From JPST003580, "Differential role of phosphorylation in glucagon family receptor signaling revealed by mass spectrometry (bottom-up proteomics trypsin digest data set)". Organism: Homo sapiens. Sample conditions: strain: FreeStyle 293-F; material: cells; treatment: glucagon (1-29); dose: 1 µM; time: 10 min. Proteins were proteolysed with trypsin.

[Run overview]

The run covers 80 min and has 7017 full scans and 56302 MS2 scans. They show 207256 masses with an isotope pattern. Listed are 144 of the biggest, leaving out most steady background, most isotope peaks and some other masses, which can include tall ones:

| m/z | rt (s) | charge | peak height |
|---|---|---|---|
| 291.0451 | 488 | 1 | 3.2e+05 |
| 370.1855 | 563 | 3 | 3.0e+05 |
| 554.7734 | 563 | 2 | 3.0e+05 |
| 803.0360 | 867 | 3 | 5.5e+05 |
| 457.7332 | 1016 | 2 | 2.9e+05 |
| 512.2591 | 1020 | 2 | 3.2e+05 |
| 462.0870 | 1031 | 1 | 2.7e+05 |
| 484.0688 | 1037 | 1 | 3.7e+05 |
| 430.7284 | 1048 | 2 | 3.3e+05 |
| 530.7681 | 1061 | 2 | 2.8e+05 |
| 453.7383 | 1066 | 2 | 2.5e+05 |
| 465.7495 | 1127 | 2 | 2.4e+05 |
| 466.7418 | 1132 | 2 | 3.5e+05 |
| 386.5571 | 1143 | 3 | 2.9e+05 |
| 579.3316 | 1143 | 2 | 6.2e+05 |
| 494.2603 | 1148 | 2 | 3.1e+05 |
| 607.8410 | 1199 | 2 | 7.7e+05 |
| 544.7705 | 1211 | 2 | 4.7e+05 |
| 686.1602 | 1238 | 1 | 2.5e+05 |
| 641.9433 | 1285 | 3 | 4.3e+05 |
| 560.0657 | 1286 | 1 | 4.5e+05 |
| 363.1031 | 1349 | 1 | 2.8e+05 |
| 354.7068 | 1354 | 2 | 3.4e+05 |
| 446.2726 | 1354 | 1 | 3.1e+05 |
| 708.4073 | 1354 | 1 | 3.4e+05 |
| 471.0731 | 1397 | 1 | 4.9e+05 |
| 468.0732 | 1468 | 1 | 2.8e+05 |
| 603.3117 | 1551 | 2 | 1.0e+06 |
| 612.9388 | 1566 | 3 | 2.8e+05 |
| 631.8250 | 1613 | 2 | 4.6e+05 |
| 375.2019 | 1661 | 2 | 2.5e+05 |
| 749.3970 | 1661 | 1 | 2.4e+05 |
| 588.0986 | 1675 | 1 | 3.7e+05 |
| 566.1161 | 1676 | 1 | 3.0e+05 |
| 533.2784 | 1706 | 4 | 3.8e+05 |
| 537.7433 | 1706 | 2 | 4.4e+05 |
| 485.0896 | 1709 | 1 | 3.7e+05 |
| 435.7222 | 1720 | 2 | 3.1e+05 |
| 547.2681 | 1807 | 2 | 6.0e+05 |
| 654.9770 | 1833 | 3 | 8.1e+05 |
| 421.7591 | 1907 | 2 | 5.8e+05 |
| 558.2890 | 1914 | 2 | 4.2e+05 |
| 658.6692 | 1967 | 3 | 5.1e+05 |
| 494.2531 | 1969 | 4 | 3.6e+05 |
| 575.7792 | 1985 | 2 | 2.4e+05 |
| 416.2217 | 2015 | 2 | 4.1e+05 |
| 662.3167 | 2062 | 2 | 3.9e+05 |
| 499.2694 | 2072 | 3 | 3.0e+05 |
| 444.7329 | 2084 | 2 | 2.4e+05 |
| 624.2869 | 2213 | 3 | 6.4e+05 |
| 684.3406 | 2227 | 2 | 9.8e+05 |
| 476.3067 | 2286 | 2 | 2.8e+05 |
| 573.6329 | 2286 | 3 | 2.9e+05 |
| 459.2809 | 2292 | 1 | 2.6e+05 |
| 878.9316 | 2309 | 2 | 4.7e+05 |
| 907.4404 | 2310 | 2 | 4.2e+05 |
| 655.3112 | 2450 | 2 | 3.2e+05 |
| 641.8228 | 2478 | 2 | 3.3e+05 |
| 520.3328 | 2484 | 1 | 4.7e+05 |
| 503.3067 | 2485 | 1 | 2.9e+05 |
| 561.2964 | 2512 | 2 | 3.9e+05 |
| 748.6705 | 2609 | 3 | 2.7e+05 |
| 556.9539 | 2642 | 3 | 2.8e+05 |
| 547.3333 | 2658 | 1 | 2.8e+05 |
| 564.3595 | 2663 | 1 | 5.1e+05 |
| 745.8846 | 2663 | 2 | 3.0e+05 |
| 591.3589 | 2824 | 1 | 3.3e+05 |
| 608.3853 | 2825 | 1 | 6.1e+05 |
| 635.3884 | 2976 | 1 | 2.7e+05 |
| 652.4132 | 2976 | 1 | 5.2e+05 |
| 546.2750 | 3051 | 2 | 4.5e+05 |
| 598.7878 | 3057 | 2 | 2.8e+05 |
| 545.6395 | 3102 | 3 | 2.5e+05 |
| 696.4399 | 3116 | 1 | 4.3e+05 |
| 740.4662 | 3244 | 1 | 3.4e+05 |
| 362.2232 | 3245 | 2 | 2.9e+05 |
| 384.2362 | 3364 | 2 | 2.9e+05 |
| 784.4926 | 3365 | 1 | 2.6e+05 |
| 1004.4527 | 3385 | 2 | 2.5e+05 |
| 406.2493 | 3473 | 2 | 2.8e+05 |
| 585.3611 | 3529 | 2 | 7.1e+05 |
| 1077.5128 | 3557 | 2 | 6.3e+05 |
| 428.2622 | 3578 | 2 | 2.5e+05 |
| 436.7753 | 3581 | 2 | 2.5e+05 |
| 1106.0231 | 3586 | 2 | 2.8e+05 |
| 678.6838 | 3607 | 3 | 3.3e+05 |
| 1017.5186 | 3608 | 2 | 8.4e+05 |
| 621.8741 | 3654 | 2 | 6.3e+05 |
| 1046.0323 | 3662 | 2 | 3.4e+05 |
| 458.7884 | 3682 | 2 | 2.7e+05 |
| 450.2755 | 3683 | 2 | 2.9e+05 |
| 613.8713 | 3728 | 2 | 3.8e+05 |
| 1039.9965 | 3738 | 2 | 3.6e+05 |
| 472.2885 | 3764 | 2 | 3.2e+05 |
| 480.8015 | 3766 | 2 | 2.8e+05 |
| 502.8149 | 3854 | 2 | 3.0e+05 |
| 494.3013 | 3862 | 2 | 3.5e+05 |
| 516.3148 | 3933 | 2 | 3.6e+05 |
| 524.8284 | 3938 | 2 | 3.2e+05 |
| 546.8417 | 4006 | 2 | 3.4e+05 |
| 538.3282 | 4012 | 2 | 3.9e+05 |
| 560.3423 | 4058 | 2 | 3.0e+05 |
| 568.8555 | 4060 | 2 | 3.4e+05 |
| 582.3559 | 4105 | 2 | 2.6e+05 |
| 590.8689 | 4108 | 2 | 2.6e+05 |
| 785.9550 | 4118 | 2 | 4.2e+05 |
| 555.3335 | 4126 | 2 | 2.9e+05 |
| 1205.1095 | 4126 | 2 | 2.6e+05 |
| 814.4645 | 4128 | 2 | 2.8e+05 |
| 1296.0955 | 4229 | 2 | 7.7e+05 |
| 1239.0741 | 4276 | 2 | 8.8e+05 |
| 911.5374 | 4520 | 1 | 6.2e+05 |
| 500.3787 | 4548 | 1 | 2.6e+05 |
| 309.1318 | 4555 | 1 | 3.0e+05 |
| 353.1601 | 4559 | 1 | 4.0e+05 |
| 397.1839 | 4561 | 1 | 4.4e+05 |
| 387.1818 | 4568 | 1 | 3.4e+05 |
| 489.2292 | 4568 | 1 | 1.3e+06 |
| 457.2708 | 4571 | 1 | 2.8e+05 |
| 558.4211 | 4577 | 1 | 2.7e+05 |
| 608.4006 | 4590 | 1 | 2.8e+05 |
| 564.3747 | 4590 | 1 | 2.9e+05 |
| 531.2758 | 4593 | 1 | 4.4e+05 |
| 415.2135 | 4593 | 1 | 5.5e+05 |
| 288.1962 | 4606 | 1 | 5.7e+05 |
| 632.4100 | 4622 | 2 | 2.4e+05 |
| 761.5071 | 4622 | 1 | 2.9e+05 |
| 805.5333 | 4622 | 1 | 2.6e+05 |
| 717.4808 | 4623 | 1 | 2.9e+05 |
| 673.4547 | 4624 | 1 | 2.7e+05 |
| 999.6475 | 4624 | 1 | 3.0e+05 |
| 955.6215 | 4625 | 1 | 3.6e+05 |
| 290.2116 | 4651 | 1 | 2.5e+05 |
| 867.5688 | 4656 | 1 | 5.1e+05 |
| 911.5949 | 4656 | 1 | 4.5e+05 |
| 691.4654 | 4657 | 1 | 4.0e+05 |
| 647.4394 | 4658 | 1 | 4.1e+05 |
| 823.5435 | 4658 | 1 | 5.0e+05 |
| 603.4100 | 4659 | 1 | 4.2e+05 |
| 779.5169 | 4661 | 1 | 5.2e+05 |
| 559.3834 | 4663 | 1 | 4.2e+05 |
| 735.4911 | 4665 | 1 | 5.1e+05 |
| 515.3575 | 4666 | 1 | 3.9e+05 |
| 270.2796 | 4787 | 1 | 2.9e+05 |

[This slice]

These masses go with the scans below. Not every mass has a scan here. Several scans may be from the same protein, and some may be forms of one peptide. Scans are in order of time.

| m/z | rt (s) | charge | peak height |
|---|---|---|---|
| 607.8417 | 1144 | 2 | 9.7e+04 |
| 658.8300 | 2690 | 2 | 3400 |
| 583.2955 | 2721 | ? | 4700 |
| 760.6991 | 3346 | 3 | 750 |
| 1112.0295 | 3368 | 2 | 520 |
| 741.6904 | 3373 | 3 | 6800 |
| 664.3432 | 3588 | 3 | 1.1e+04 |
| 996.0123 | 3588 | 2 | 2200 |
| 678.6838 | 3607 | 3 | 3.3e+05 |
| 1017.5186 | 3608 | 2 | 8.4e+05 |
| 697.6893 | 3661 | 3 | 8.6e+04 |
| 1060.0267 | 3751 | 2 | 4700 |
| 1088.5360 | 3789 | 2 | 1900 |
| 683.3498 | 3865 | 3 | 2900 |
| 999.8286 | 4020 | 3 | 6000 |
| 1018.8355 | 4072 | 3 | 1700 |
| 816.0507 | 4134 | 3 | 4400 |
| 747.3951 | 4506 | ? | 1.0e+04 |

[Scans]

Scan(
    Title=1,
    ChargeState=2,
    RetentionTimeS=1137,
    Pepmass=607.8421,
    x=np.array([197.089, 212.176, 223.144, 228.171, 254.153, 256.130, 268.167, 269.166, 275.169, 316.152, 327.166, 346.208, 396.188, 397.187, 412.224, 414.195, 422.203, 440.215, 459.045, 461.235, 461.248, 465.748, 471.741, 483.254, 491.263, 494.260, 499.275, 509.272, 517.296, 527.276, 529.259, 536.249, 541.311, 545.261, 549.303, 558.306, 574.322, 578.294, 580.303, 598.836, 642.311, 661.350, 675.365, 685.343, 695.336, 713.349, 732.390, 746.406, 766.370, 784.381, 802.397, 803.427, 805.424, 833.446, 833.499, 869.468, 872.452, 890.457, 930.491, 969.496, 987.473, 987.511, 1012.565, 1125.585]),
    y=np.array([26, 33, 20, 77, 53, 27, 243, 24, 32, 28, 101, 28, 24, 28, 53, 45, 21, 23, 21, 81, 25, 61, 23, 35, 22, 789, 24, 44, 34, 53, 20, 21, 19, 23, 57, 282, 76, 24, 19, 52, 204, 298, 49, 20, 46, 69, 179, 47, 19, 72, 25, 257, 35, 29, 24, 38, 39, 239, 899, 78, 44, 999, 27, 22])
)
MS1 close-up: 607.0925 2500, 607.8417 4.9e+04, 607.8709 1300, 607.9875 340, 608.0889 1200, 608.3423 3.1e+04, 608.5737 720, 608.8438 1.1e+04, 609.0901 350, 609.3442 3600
Fragment assignments: nothing assigned
Ranked matches: none found

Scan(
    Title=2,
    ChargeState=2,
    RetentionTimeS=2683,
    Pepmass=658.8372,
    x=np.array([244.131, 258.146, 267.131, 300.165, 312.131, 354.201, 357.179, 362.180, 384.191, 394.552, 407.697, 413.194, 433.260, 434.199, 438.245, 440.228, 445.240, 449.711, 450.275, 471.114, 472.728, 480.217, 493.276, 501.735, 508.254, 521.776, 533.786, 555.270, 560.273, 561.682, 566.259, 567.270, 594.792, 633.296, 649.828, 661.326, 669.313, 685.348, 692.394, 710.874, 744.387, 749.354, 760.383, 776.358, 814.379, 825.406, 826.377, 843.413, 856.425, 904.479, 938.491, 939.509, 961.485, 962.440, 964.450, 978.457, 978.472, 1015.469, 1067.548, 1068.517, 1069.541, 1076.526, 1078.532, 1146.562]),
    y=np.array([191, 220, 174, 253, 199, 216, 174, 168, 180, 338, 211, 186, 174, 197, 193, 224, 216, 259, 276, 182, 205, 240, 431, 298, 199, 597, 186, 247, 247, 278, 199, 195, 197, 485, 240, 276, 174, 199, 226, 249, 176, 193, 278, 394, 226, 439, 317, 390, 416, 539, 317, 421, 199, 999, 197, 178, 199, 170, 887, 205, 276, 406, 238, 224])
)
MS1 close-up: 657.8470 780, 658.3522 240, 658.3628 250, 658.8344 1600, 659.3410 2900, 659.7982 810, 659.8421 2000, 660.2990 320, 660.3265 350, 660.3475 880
Fragment assignments:
560.273,y5
661.326,y6 +T
776.358,y7 +D
962.440,y8 +W
649.828,prec-H2O²⁺
Ranked matches:
  LQIWDTAGQER (35%)
  AFH(cam)PDLEFVGK (5%)
  (cam)-AFHPDLEFVGK (5%)

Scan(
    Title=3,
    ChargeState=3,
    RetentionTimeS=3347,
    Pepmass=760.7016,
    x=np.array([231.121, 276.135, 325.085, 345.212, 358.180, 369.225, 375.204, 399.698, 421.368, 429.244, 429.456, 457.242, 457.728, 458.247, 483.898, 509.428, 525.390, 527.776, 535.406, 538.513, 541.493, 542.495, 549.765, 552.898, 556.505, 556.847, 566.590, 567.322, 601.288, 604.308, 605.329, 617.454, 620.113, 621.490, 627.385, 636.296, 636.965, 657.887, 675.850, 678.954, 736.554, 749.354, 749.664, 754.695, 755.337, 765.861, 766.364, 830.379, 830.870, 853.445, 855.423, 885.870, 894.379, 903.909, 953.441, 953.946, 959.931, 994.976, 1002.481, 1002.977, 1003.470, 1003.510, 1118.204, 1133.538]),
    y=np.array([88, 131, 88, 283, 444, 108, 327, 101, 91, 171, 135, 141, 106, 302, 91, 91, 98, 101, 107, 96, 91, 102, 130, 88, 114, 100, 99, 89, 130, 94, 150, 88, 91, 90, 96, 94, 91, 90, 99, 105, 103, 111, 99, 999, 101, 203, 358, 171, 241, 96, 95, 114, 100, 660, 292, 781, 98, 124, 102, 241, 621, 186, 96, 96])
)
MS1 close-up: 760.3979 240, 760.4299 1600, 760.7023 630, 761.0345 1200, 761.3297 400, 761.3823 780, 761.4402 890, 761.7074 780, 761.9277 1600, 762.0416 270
Fragment assignments:
345.212,y3 +PTK
605.329,y5 +PY
855.423,y7 +YS
1002.481,y8 +F
765.861,y12²⁺
830.379,y13²⁺ +E
903.909,y14²⁺ +F
953.441,y15²⁺ +V
1002.977,y16²⁺ +V
276.135,b2 +QF
375.204,b3 +V
358.180,b3-NH3
457.242,b4-NH3
604.308,b5-NH3
959.931,b15-NH3²⁺
754.695,prec-H2O³⁺
766.364,y12²⁺+i
Ranked matches:
  QFVVFEGNH(cam)YFYSPYPTK (70%)

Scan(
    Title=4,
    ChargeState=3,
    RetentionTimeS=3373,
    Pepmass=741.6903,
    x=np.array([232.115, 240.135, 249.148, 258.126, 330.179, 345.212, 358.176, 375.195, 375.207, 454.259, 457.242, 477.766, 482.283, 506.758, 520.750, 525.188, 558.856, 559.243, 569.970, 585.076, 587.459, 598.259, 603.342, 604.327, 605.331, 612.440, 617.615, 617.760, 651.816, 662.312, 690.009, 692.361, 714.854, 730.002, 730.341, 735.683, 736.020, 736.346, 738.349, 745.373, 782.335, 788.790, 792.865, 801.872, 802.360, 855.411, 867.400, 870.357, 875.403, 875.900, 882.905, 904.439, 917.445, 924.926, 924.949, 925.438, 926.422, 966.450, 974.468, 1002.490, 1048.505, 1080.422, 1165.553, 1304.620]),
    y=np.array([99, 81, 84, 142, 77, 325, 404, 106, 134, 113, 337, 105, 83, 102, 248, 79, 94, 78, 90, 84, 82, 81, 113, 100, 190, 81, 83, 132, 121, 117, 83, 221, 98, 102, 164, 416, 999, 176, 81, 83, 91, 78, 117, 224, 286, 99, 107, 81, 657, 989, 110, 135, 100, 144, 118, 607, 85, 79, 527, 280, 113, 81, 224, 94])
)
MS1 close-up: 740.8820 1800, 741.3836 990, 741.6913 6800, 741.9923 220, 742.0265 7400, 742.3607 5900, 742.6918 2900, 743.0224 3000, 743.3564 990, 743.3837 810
Fragment assignments:
345.212,y3 +PTK
605.331,y5 +PY
692.361,y6 +S
855.411,y7 +Y
1002.490,y8 +F
1165.553,y9 +Y
651.816,y10²⁺ +H
801.872,y13²⁺ +EGN
875.403,y14²⁺ +F
924.926,y15²⁺ +V
974.468,y16²⁺ +V
375.207,b3 +QFV
792.865,y13-H2O²⁺
258.126,b2-H2O
358.176,b3-NH3
457.242,b4-NH3
520.750,b9-H2O²⁺
735.683,prec-H2O³⁺
736.020,prec-NH3³⁺
875.900,y14²⁺+i
Ranked matches:
  QFVVFEGNHYFYSPYPTK (99%)

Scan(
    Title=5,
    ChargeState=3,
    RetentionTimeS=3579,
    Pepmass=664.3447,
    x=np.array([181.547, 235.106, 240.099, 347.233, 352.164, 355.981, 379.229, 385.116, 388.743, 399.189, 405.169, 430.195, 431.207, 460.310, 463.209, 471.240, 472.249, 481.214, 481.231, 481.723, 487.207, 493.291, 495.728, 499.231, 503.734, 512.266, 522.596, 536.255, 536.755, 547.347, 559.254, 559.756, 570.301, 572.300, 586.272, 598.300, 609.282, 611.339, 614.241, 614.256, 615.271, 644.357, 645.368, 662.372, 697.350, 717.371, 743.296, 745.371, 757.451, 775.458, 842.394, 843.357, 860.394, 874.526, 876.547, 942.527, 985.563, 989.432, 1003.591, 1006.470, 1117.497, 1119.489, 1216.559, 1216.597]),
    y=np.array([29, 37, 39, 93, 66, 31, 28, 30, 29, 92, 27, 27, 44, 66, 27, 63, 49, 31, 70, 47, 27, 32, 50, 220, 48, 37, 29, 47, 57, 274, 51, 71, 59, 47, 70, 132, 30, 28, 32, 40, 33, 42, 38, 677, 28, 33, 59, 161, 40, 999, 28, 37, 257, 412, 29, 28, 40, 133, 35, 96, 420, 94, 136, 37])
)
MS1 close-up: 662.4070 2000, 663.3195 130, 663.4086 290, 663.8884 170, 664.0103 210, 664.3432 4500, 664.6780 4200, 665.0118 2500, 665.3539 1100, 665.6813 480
Fragment assignments:
347.233,y3 +TVK
460.310,y4 +L
547.347,y5 +S
662.372,y6 +D
775.458,y7 +I
874.526,y8 +V
499.231,b4
598.300,b5 +V
745.371,b6 +F
860.394,b7 +D
989.432,b8 +E
1117.497,b9 +Q
559.254,b9²⁺
1216.559,b10 +V
644.357,y6-H2O
757.451,y7-H2O
379.229,y7-H2O²⁺
985.563,y9-NH3
481.214,b4-H2O
842.394,b7-H2O
471.240,a4
570.301,a5
717.371,a6
352.164,int(VDH)
Ranked matches:
  FVDHVFDEQVIDSLTVK (99%)

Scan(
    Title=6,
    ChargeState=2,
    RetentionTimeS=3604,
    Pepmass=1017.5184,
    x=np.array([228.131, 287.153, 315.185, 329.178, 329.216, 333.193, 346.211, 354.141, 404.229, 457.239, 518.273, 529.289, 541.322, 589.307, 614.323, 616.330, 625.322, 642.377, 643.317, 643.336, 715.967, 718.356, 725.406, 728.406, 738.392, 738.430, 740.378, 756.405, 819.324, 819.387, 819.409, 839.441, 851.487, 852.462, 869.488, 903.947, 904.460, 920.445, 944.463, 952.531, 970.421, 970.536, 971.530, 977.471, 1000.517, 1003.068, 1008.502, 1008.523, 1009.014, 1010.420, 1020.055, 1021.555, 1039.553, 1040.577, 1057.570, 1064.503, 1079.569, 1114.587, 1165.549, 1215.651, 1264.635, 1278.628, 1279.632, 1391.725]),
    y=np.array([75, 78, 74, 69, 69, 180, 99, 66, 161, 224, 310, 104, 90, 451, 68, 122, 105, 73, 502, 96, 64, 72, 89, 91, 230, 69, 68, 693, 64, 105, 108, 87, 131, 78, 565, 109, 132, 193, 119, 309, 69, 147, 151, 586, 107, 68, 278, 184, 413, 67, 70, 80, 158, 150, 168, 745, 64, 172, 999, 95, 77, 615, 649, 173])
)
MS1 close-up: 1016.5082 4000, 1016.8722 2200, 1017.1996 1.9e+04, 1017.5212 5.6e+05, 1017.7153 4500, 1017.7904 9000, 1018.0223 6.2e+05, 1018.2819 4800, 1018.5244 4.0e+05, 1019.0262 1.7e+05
Fragment assignments:
333.193,y2 +WK
404.229,y3 +A
518.273,y4 +N
589.307,y5 +A
718.356,y6 +E
819.409,y7 +T
920.445,y8 +T
977.471,y9 +G
1064.503,y10 +S
1165.549,y11 +T
1278.628,y12 +L
1391.725,y13 +L
903.947,y16²⁺ +TQW
228.131,b2 +IN
329.178,b3 +T
457.239,b4 +Q
643.317,b5 +W
756.405,b6 +L
869.488,b7 +L
970.536,b8 +T
1057.570,b9 +S
1114.587,b10 +G
1215.651,b11 +T
625.322,b5-H2O
738.392,b6-H2O
851.487,b7-H2O
852.462,b7-NH3
952.531,b8-H2O
1039.553,b9-H2O
728.406,a6
1008.523,prec-H2O²⁺
1009.014,prec-NH3²⁺
1279.632,y12+i
Ranked matches:
  INTQWLLTSGTTEANAWK (99%)

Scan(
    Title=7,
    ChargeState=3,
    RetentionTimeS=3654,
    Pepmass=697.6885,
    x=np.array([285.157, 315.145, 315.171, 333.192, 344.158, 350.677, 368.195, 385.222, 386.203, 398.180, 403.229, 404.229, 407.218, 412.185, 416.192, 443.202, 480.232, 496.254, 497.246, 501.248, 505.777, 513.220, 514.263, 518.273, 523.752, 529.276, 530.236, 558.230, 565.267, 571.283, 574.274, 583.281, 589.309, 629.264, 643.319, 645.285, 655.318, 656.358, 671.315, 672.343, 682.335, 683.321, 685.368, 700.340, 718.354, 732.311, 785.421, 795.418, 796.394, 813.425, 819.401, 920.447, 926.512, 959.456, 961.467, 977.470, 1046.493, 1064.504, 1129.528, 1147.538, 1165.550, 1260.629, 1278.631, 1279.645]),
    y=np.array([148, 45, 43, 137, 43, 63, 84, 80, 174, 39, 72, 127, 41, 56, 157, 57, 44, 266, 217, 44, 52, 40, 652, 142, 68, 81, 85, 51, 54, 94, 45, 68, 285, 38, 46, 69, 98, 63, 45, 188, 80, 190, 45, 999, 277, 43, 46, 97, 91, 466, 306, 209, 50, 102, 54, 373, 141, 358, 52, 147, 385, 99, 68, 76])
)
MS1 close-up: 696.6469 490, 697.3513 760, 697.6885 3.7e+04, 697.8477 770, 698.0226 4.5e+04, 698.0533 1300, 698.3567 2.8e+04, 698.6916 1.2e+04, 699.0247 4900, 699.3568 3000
Compared with scan 6, the neutral mass is about 57.02 Da heavier. Shared peaks include scan 6's y5, y6, y7, y8, y9, y10, y11 and y12. Shifted by that mass: that scan's b2 to 285.157, b3 to 386.203, b4 to 514.263, b5 to 700.340, b6 to 813.425.
Fragment assignments:
333.192,y2 +WK
404.229,y3 +A
518.273,y4 +N
589.309,y5 +A
718.354,y6 +E
819.401,y7 +T
920.447,y8 +T
977.470,y9 +G
1064.504,y10 +S
1165.550,y11 +T
583.281,y11²⁺
1278.631,y12 +L
285.157,b2 +(cam)-IN
386.203,b3 +T
514.263,b4 +Q
700.340,b5 +W
813.425,b6 +L
926.512,b7 +L
501.248,y4-NH3
350.677,y6-H2O²⁺
959.456,y9-H2O
480.232,y9-H2O²⁺
1046.493,y10-H2O
523.752,y10-H2O²⁺
1147.538,y11-H2O
574.274,y11-H2O²⁺
1260.629,y12-H2O
368.195,b3-H2O
496.254,b4-H2O
682.335,b5-H2O
683.321,b5-NH3
795.418,b6-H2O
796.394,b6-NH3
672.343,a5
315.145,int(QW)
344.158,int(NTQ)
398.180,int(TQW-H2O)
416.192,int(TQW)
443.202,int(ANAW)
529.276,int(TQWL)
530.236,int(NTQW)
1279.645,y12+i
Ranked matches:
  (cam)-INTQWLLTSGTTEANAWK (65%)

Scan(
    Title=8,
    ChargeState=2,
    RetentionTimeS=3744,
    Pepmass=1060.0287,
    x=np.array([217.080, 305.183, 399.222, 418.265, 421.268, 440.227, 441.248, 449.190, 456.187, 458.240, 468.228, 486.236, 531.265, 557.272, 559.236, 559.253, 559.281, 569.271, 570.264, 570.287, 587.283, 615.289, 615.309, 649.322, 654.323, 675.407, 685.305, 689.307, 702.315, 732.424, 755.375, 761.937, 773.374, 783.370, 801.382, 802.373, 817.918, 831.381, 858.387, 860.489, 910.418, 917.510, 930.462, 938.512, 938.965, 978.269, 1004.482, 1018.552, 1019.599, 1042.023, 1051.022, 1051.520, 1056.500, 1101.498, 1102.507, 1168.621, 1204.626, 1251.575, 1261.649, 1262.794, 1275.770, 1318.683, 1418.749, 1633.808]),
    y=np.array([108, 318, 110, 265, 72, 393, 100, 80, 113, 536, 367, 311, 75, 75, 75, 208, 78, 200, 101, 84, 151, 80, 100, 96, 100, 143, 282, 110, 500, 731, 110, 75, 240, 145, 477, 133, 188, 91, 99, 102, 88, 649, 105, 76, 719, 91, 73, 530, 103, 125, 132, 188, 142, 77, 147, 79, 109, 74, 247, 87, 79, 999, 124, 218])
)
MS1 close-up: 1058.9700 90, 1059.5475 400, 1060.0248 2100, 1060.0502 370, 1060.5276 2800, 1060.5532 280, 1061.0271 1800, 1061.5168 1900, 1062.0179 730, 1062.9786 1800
Fragment assignments:
305.183,y3 +GTK
418.265,y4 +L
675.407,y7 +GSI
732.424,y8 +G
860.489,y9 +Q
917.510,y10 +G
1018.552,y11 +T
1204.626,y12 +W
1261.649,y13 +G
1318.683,y14 +G
1633.808,y17 +TDV
938.965,y19²⁺ +GW
486.236,b4
587.283,b5 +T
702.315,b6 +D
801.382,b7 +V
858.387,b8 +G
1101.498,b10 +GW
930.462,y19-NH3²⁺
468.228,b4-H2O
569.271,b5-H2O
783.370,b7-H2O
458.240,a4
1051.022,prec-H2O²⁺
1051.520,prec-NH3²⁺
217.080,int(TD)
Ranked matches:
  EIGWTDVGGWTGQGGSILGTK (99%)

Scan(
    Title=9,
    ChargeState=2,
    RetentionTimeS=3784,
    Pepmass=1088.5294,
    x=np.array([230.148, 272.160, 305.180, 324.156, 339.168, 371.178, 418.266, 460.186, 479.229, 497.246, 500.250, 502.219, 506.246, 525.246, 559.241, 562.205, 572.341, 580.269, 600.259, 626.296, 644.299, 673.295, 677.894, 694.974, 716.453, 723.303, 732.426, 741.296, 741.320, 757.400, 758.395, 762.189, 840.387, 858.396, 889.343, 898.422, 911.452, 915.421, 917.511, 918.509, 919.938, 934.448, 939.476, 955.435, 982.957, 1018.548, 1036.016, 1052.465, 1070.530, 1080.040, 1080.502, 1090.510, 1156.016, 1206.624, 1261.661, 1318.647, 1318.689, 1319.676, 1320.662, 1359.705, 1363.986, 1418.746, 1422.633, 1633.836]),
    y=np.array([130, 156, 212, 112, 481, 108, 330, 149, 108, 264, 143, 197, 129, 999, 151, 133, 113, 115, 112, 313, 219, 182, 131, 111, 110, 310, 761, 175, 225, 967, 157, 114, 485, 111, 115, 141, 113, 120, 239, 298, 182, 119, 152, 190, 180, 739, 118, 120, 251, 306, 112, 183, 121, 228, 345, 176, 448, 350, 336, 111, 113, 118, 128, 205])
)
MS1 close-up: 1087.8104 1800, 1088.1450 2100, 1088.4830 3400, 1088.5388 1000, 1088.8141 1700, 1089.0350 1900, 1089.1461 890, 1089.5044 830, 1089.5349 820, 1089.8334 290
Fragment assignments:
305.180,y3 +GTK
418.266,y4 +L
732.426,y8
917.511,y10 +GQ
1018.548,y11 +T
1261.661,y13 +GW
1318.689,y14 +G
1633.836,y17 +TDV
644.299,b5
858.396,b7 +DV
915.421,b8 +G
230.148,y2-H2O
339.168,b3-H2O
525.246,b4-H2O
626.296,b5-H2O
741.320,b6-H2O
840.387,b7-H2O
272.160,a2
1080.040,prec-NH3²⁺
460.186,int(GWTD)
Ranked matches:
  (cam)-EIGWTDVGGWTGQGGSILGTK (20%)
  E(cam)IGWTDVGGWTGQGGSILGTK (10%)
Positional isomers that this scan does not fully resolve.

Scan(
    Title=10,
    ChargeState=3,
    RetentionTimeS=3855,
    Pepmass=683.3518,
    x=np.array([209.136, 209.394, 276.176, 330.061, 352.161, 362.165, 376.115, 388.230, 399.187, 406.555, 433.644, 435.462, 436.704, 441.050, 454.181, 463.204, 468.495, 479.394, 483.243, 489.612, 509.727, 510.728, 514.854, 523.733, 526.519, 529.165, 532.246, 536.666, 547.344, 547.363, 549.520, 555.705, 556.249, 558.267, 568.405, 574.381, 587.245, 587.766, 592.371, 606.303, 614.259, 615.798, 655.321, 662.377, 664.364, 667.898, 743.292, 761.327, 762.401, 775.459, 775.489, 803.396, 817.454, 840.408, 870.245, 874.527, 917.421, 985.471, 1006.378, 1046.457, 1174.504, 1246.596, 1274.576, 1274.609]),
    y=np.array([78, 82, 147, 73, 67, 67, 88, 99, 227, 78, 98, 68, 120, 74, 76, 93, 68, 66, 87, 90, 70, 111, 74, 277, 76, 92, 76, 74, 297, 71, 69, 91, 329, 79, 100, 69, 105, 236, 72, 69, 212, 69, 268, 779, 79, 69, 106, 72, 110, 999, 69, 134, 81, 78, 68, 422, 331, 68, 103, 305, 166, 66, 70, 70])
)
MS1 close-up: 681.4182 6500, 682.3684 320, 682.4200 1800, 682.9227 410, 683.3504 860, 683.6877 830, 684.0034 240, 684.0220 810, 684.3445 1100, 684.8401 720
Fragment assignments:
547.344,y5
662.377,y6 +D
775.459,y7 +I
388.230,y7²⁺
874.527,y8 +V
362.165,b3 +FVD
556.249,b4 +H(cam)
655.321,b5 +V
917.421,b7 +FD
1046.457,b8 +E
523.733,b8²⁺
1174.504,b9 +Q
587.766,b9²⁺
Ranked matches:
  FVDH(cam)VFDEQVIDSLTVK (35%)
  (cam)-FVDHVFDEQVIDSLTVK (30%)
  FVD(cam)HVFDEQVIDSLTVK (5%)
Positional isomers that this scan does not fully resolve.

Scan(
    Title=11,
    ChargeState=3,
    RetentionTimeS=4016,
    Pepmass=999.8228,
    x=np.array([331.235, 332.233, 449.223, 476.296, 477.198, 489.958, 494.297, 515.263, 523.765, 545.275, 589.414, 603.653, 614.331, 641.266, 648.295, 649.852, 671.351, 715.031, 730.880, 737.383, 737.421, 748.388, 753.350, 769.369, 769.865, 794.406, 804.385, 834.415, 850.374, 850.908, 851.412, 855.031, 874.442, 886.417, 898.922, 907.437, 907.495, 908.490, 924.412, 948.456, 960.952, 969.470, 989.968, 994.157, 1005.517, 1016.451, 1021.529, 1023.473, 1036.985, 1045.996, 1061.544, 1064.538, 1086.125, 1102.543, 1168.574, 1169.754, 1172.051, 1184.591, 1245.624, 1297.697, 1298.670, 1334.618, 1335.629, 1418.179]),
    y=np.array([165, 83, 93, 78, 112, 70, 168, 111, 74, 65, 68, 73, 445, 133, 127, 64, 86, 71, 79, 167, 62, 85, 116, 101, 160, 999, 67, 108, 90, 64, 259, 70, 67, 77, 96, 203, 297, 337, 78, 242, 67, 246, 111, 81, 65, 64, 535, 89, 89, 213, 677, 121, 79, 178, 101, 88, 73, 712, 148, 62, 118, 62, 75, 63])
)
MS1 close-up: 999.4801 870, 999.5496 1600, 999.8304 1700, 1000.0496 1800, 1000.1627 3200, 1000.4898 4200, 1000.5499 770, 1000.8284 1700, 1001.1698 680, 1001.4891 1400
Fragment assignments:
331.235,y3 +ALK
494.297,y4 +Y
737.383,y6 +DQ
794.406,y7 +G
907.495,y8 +L
1021.529,y9 +N
1184.591,y10 +Y
1297.697,y11 +L
730.880,y12²⁺ +Y
1298.670,y22²⁺
515.263,b4
614.331,b5 +V
671.351,b6 +G
834.415,b7 +Y
948.456,b8 +N
1061.544,b9 +L
1245.624,b11 +PS
769.369,b13²⁺ +YE
850.908,b14²⁺ +Y
907.437,b15²⁺ +L
1045.996,b17²⁺ +YN
1102.543,b18²⁺ +L
898.922,b15-NH3²⁺
1036.985,b17-H2O²⁺
994.157,prec-NH3³⁺
477.198,int(PSYE)
753.350,int(PSYEYL)
769.865,b13²⁺+i
Ranked matches:
  THYIVGYNLPSYEYLYNLGDQYALK (99%)

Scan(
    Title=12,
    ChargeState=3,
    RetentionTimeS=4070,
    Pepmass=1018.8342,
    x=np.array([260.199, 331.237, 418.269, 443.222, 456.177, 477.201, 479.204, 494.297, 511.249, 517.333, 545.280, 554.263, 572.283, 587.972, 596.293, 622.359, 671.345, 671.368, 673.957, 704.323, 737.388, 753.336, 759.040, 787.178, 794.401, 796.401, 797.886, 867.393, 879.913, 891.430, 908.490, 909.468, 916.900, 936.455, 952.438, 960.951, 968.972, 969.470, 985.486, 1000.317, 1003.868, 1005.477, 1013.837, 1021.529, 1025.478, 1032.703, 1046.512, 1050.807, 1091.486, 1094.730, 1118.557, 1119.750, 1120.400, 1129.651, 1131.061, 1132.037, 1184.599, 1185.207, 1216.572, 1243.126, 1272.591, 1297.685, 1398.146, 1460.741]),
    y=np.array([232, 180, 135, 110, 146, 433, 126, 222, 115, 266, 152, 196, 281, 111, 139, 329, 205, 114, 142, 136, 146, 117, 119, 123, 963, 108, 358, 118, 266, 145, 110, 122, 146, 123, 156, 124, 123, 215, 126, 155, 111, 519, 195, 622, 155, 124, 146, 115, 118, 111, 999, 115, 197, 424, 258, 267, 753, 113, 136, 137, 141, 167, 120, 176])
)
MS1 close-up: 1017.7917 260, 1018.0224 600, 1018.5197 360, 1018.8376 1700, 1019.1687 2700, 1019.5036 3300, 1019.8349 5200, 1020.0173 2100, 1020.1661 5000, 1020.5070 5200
Fragment assignments:
260.199,y2 +LK
331.237,y3 +A
494.297,y4 +Y
622.359,y5 +Q
737.388,y6 +D
794.401,y7 +G
1021.529,y9 +NL
1184.599,y10 +Y
1297.685,y11 +L
1460.741,y12 +Y
968.972,y16²⁺
572.283,b4
671.345,b5 +V
891.430,b7 +GY
1005.477,b8 +N
1118.557,b9 +L
797.886,b13²⁺
1131.061,b18²⁺
1398.146,b23²⁺
554.263,b4-H2O
1272.591,b21-NH3²⁺
456.177,int(YEY)
477.201,int(PSYE)
969.470,y16²⁺+i
Ranked matches:
  TH(cam)YIVGYNLPSYEYLYNLGDQYALK (45%)
  (cam)-THYIVGYNLPSYEYLYNLGDQYALK (15%)
Positional isomers that this scan does not fully resolve.

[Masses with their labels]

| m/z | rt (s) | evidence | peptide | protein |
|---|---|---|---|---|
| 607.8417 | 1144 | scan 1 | unassigned | - |
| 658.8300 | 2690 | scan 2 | LQIWDTAGQER (only a guess) | RAB1A (or a close relative), if the peptide is right |
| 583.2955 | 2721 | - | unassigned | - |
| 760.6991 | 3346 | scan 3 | QFVVFEGNH(cam)YFYSPYPTK (uncertain) | RPN1, if the peptide is right |
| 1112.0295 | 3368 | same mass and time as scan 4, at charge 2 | QFVVFEGNHYFYSPYPTK | RPN1 |
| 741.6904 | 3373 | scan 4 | QFVVFEGNHYFYSPYPTK | RPN1 |
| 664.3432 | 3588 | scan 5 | FVDHVFDEQVIDSLTVK | RPN1 |
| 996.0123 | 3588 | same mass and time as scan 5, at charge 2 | FVDHVFDEQVIDSLTVK | RPN1 |
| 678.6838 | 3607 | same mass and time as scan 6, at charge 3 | INTQWLLTSGTTEANAWK | Streptavidin (P22629) of Streptomyces avidinii, a contaminant |
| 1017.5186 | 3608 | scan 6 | INTQWLLTSGTTEANAWK | Streptavidin (P22629) of Streptomyces avidinii, a contaminant |
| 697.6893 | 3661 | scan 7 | (cam)-INTQWLLTSGTTEANAWK (uncertain) | Streptavidin (P22629) of Streptomyces avidinii, a contaminant, if the peptide is right |
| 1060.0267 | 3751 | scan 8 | EIGWTDVGGWTGQGGSILGTK | PFKP |
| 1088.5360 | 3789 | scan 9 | (cam)-EIGWTDVGGWTGQGGSILGTK (only a guess) | PFKP, if the peptide is right |
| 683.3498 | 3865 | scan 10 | FVDH(cam)VFDEQVIDSLTVK (only a guess) | RPN1, if the peptide is right |
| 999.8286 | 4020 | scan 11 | THYIVGYNLPSYEYLYNLGDQYALK | RPN1 |
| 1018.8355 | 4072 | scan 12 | TH(cam)YIVGYNLPSYEYLYNLGDQYALK (only a guess) | RPN1, if the peptide is right |
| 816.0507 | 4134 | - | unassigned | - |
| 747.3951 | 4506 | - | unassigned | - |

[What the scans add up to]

- Scans 4, 5 and 11: 3 peptides of Dolichyl-diphosphooligosaccharide--protein glycosyltransferase subunit 1 (RPN1, P04843). These scans cover residues 152-169, 328-352 and 355-371 of its 607 residues. Scans 3, 10 and 12 may belong here too.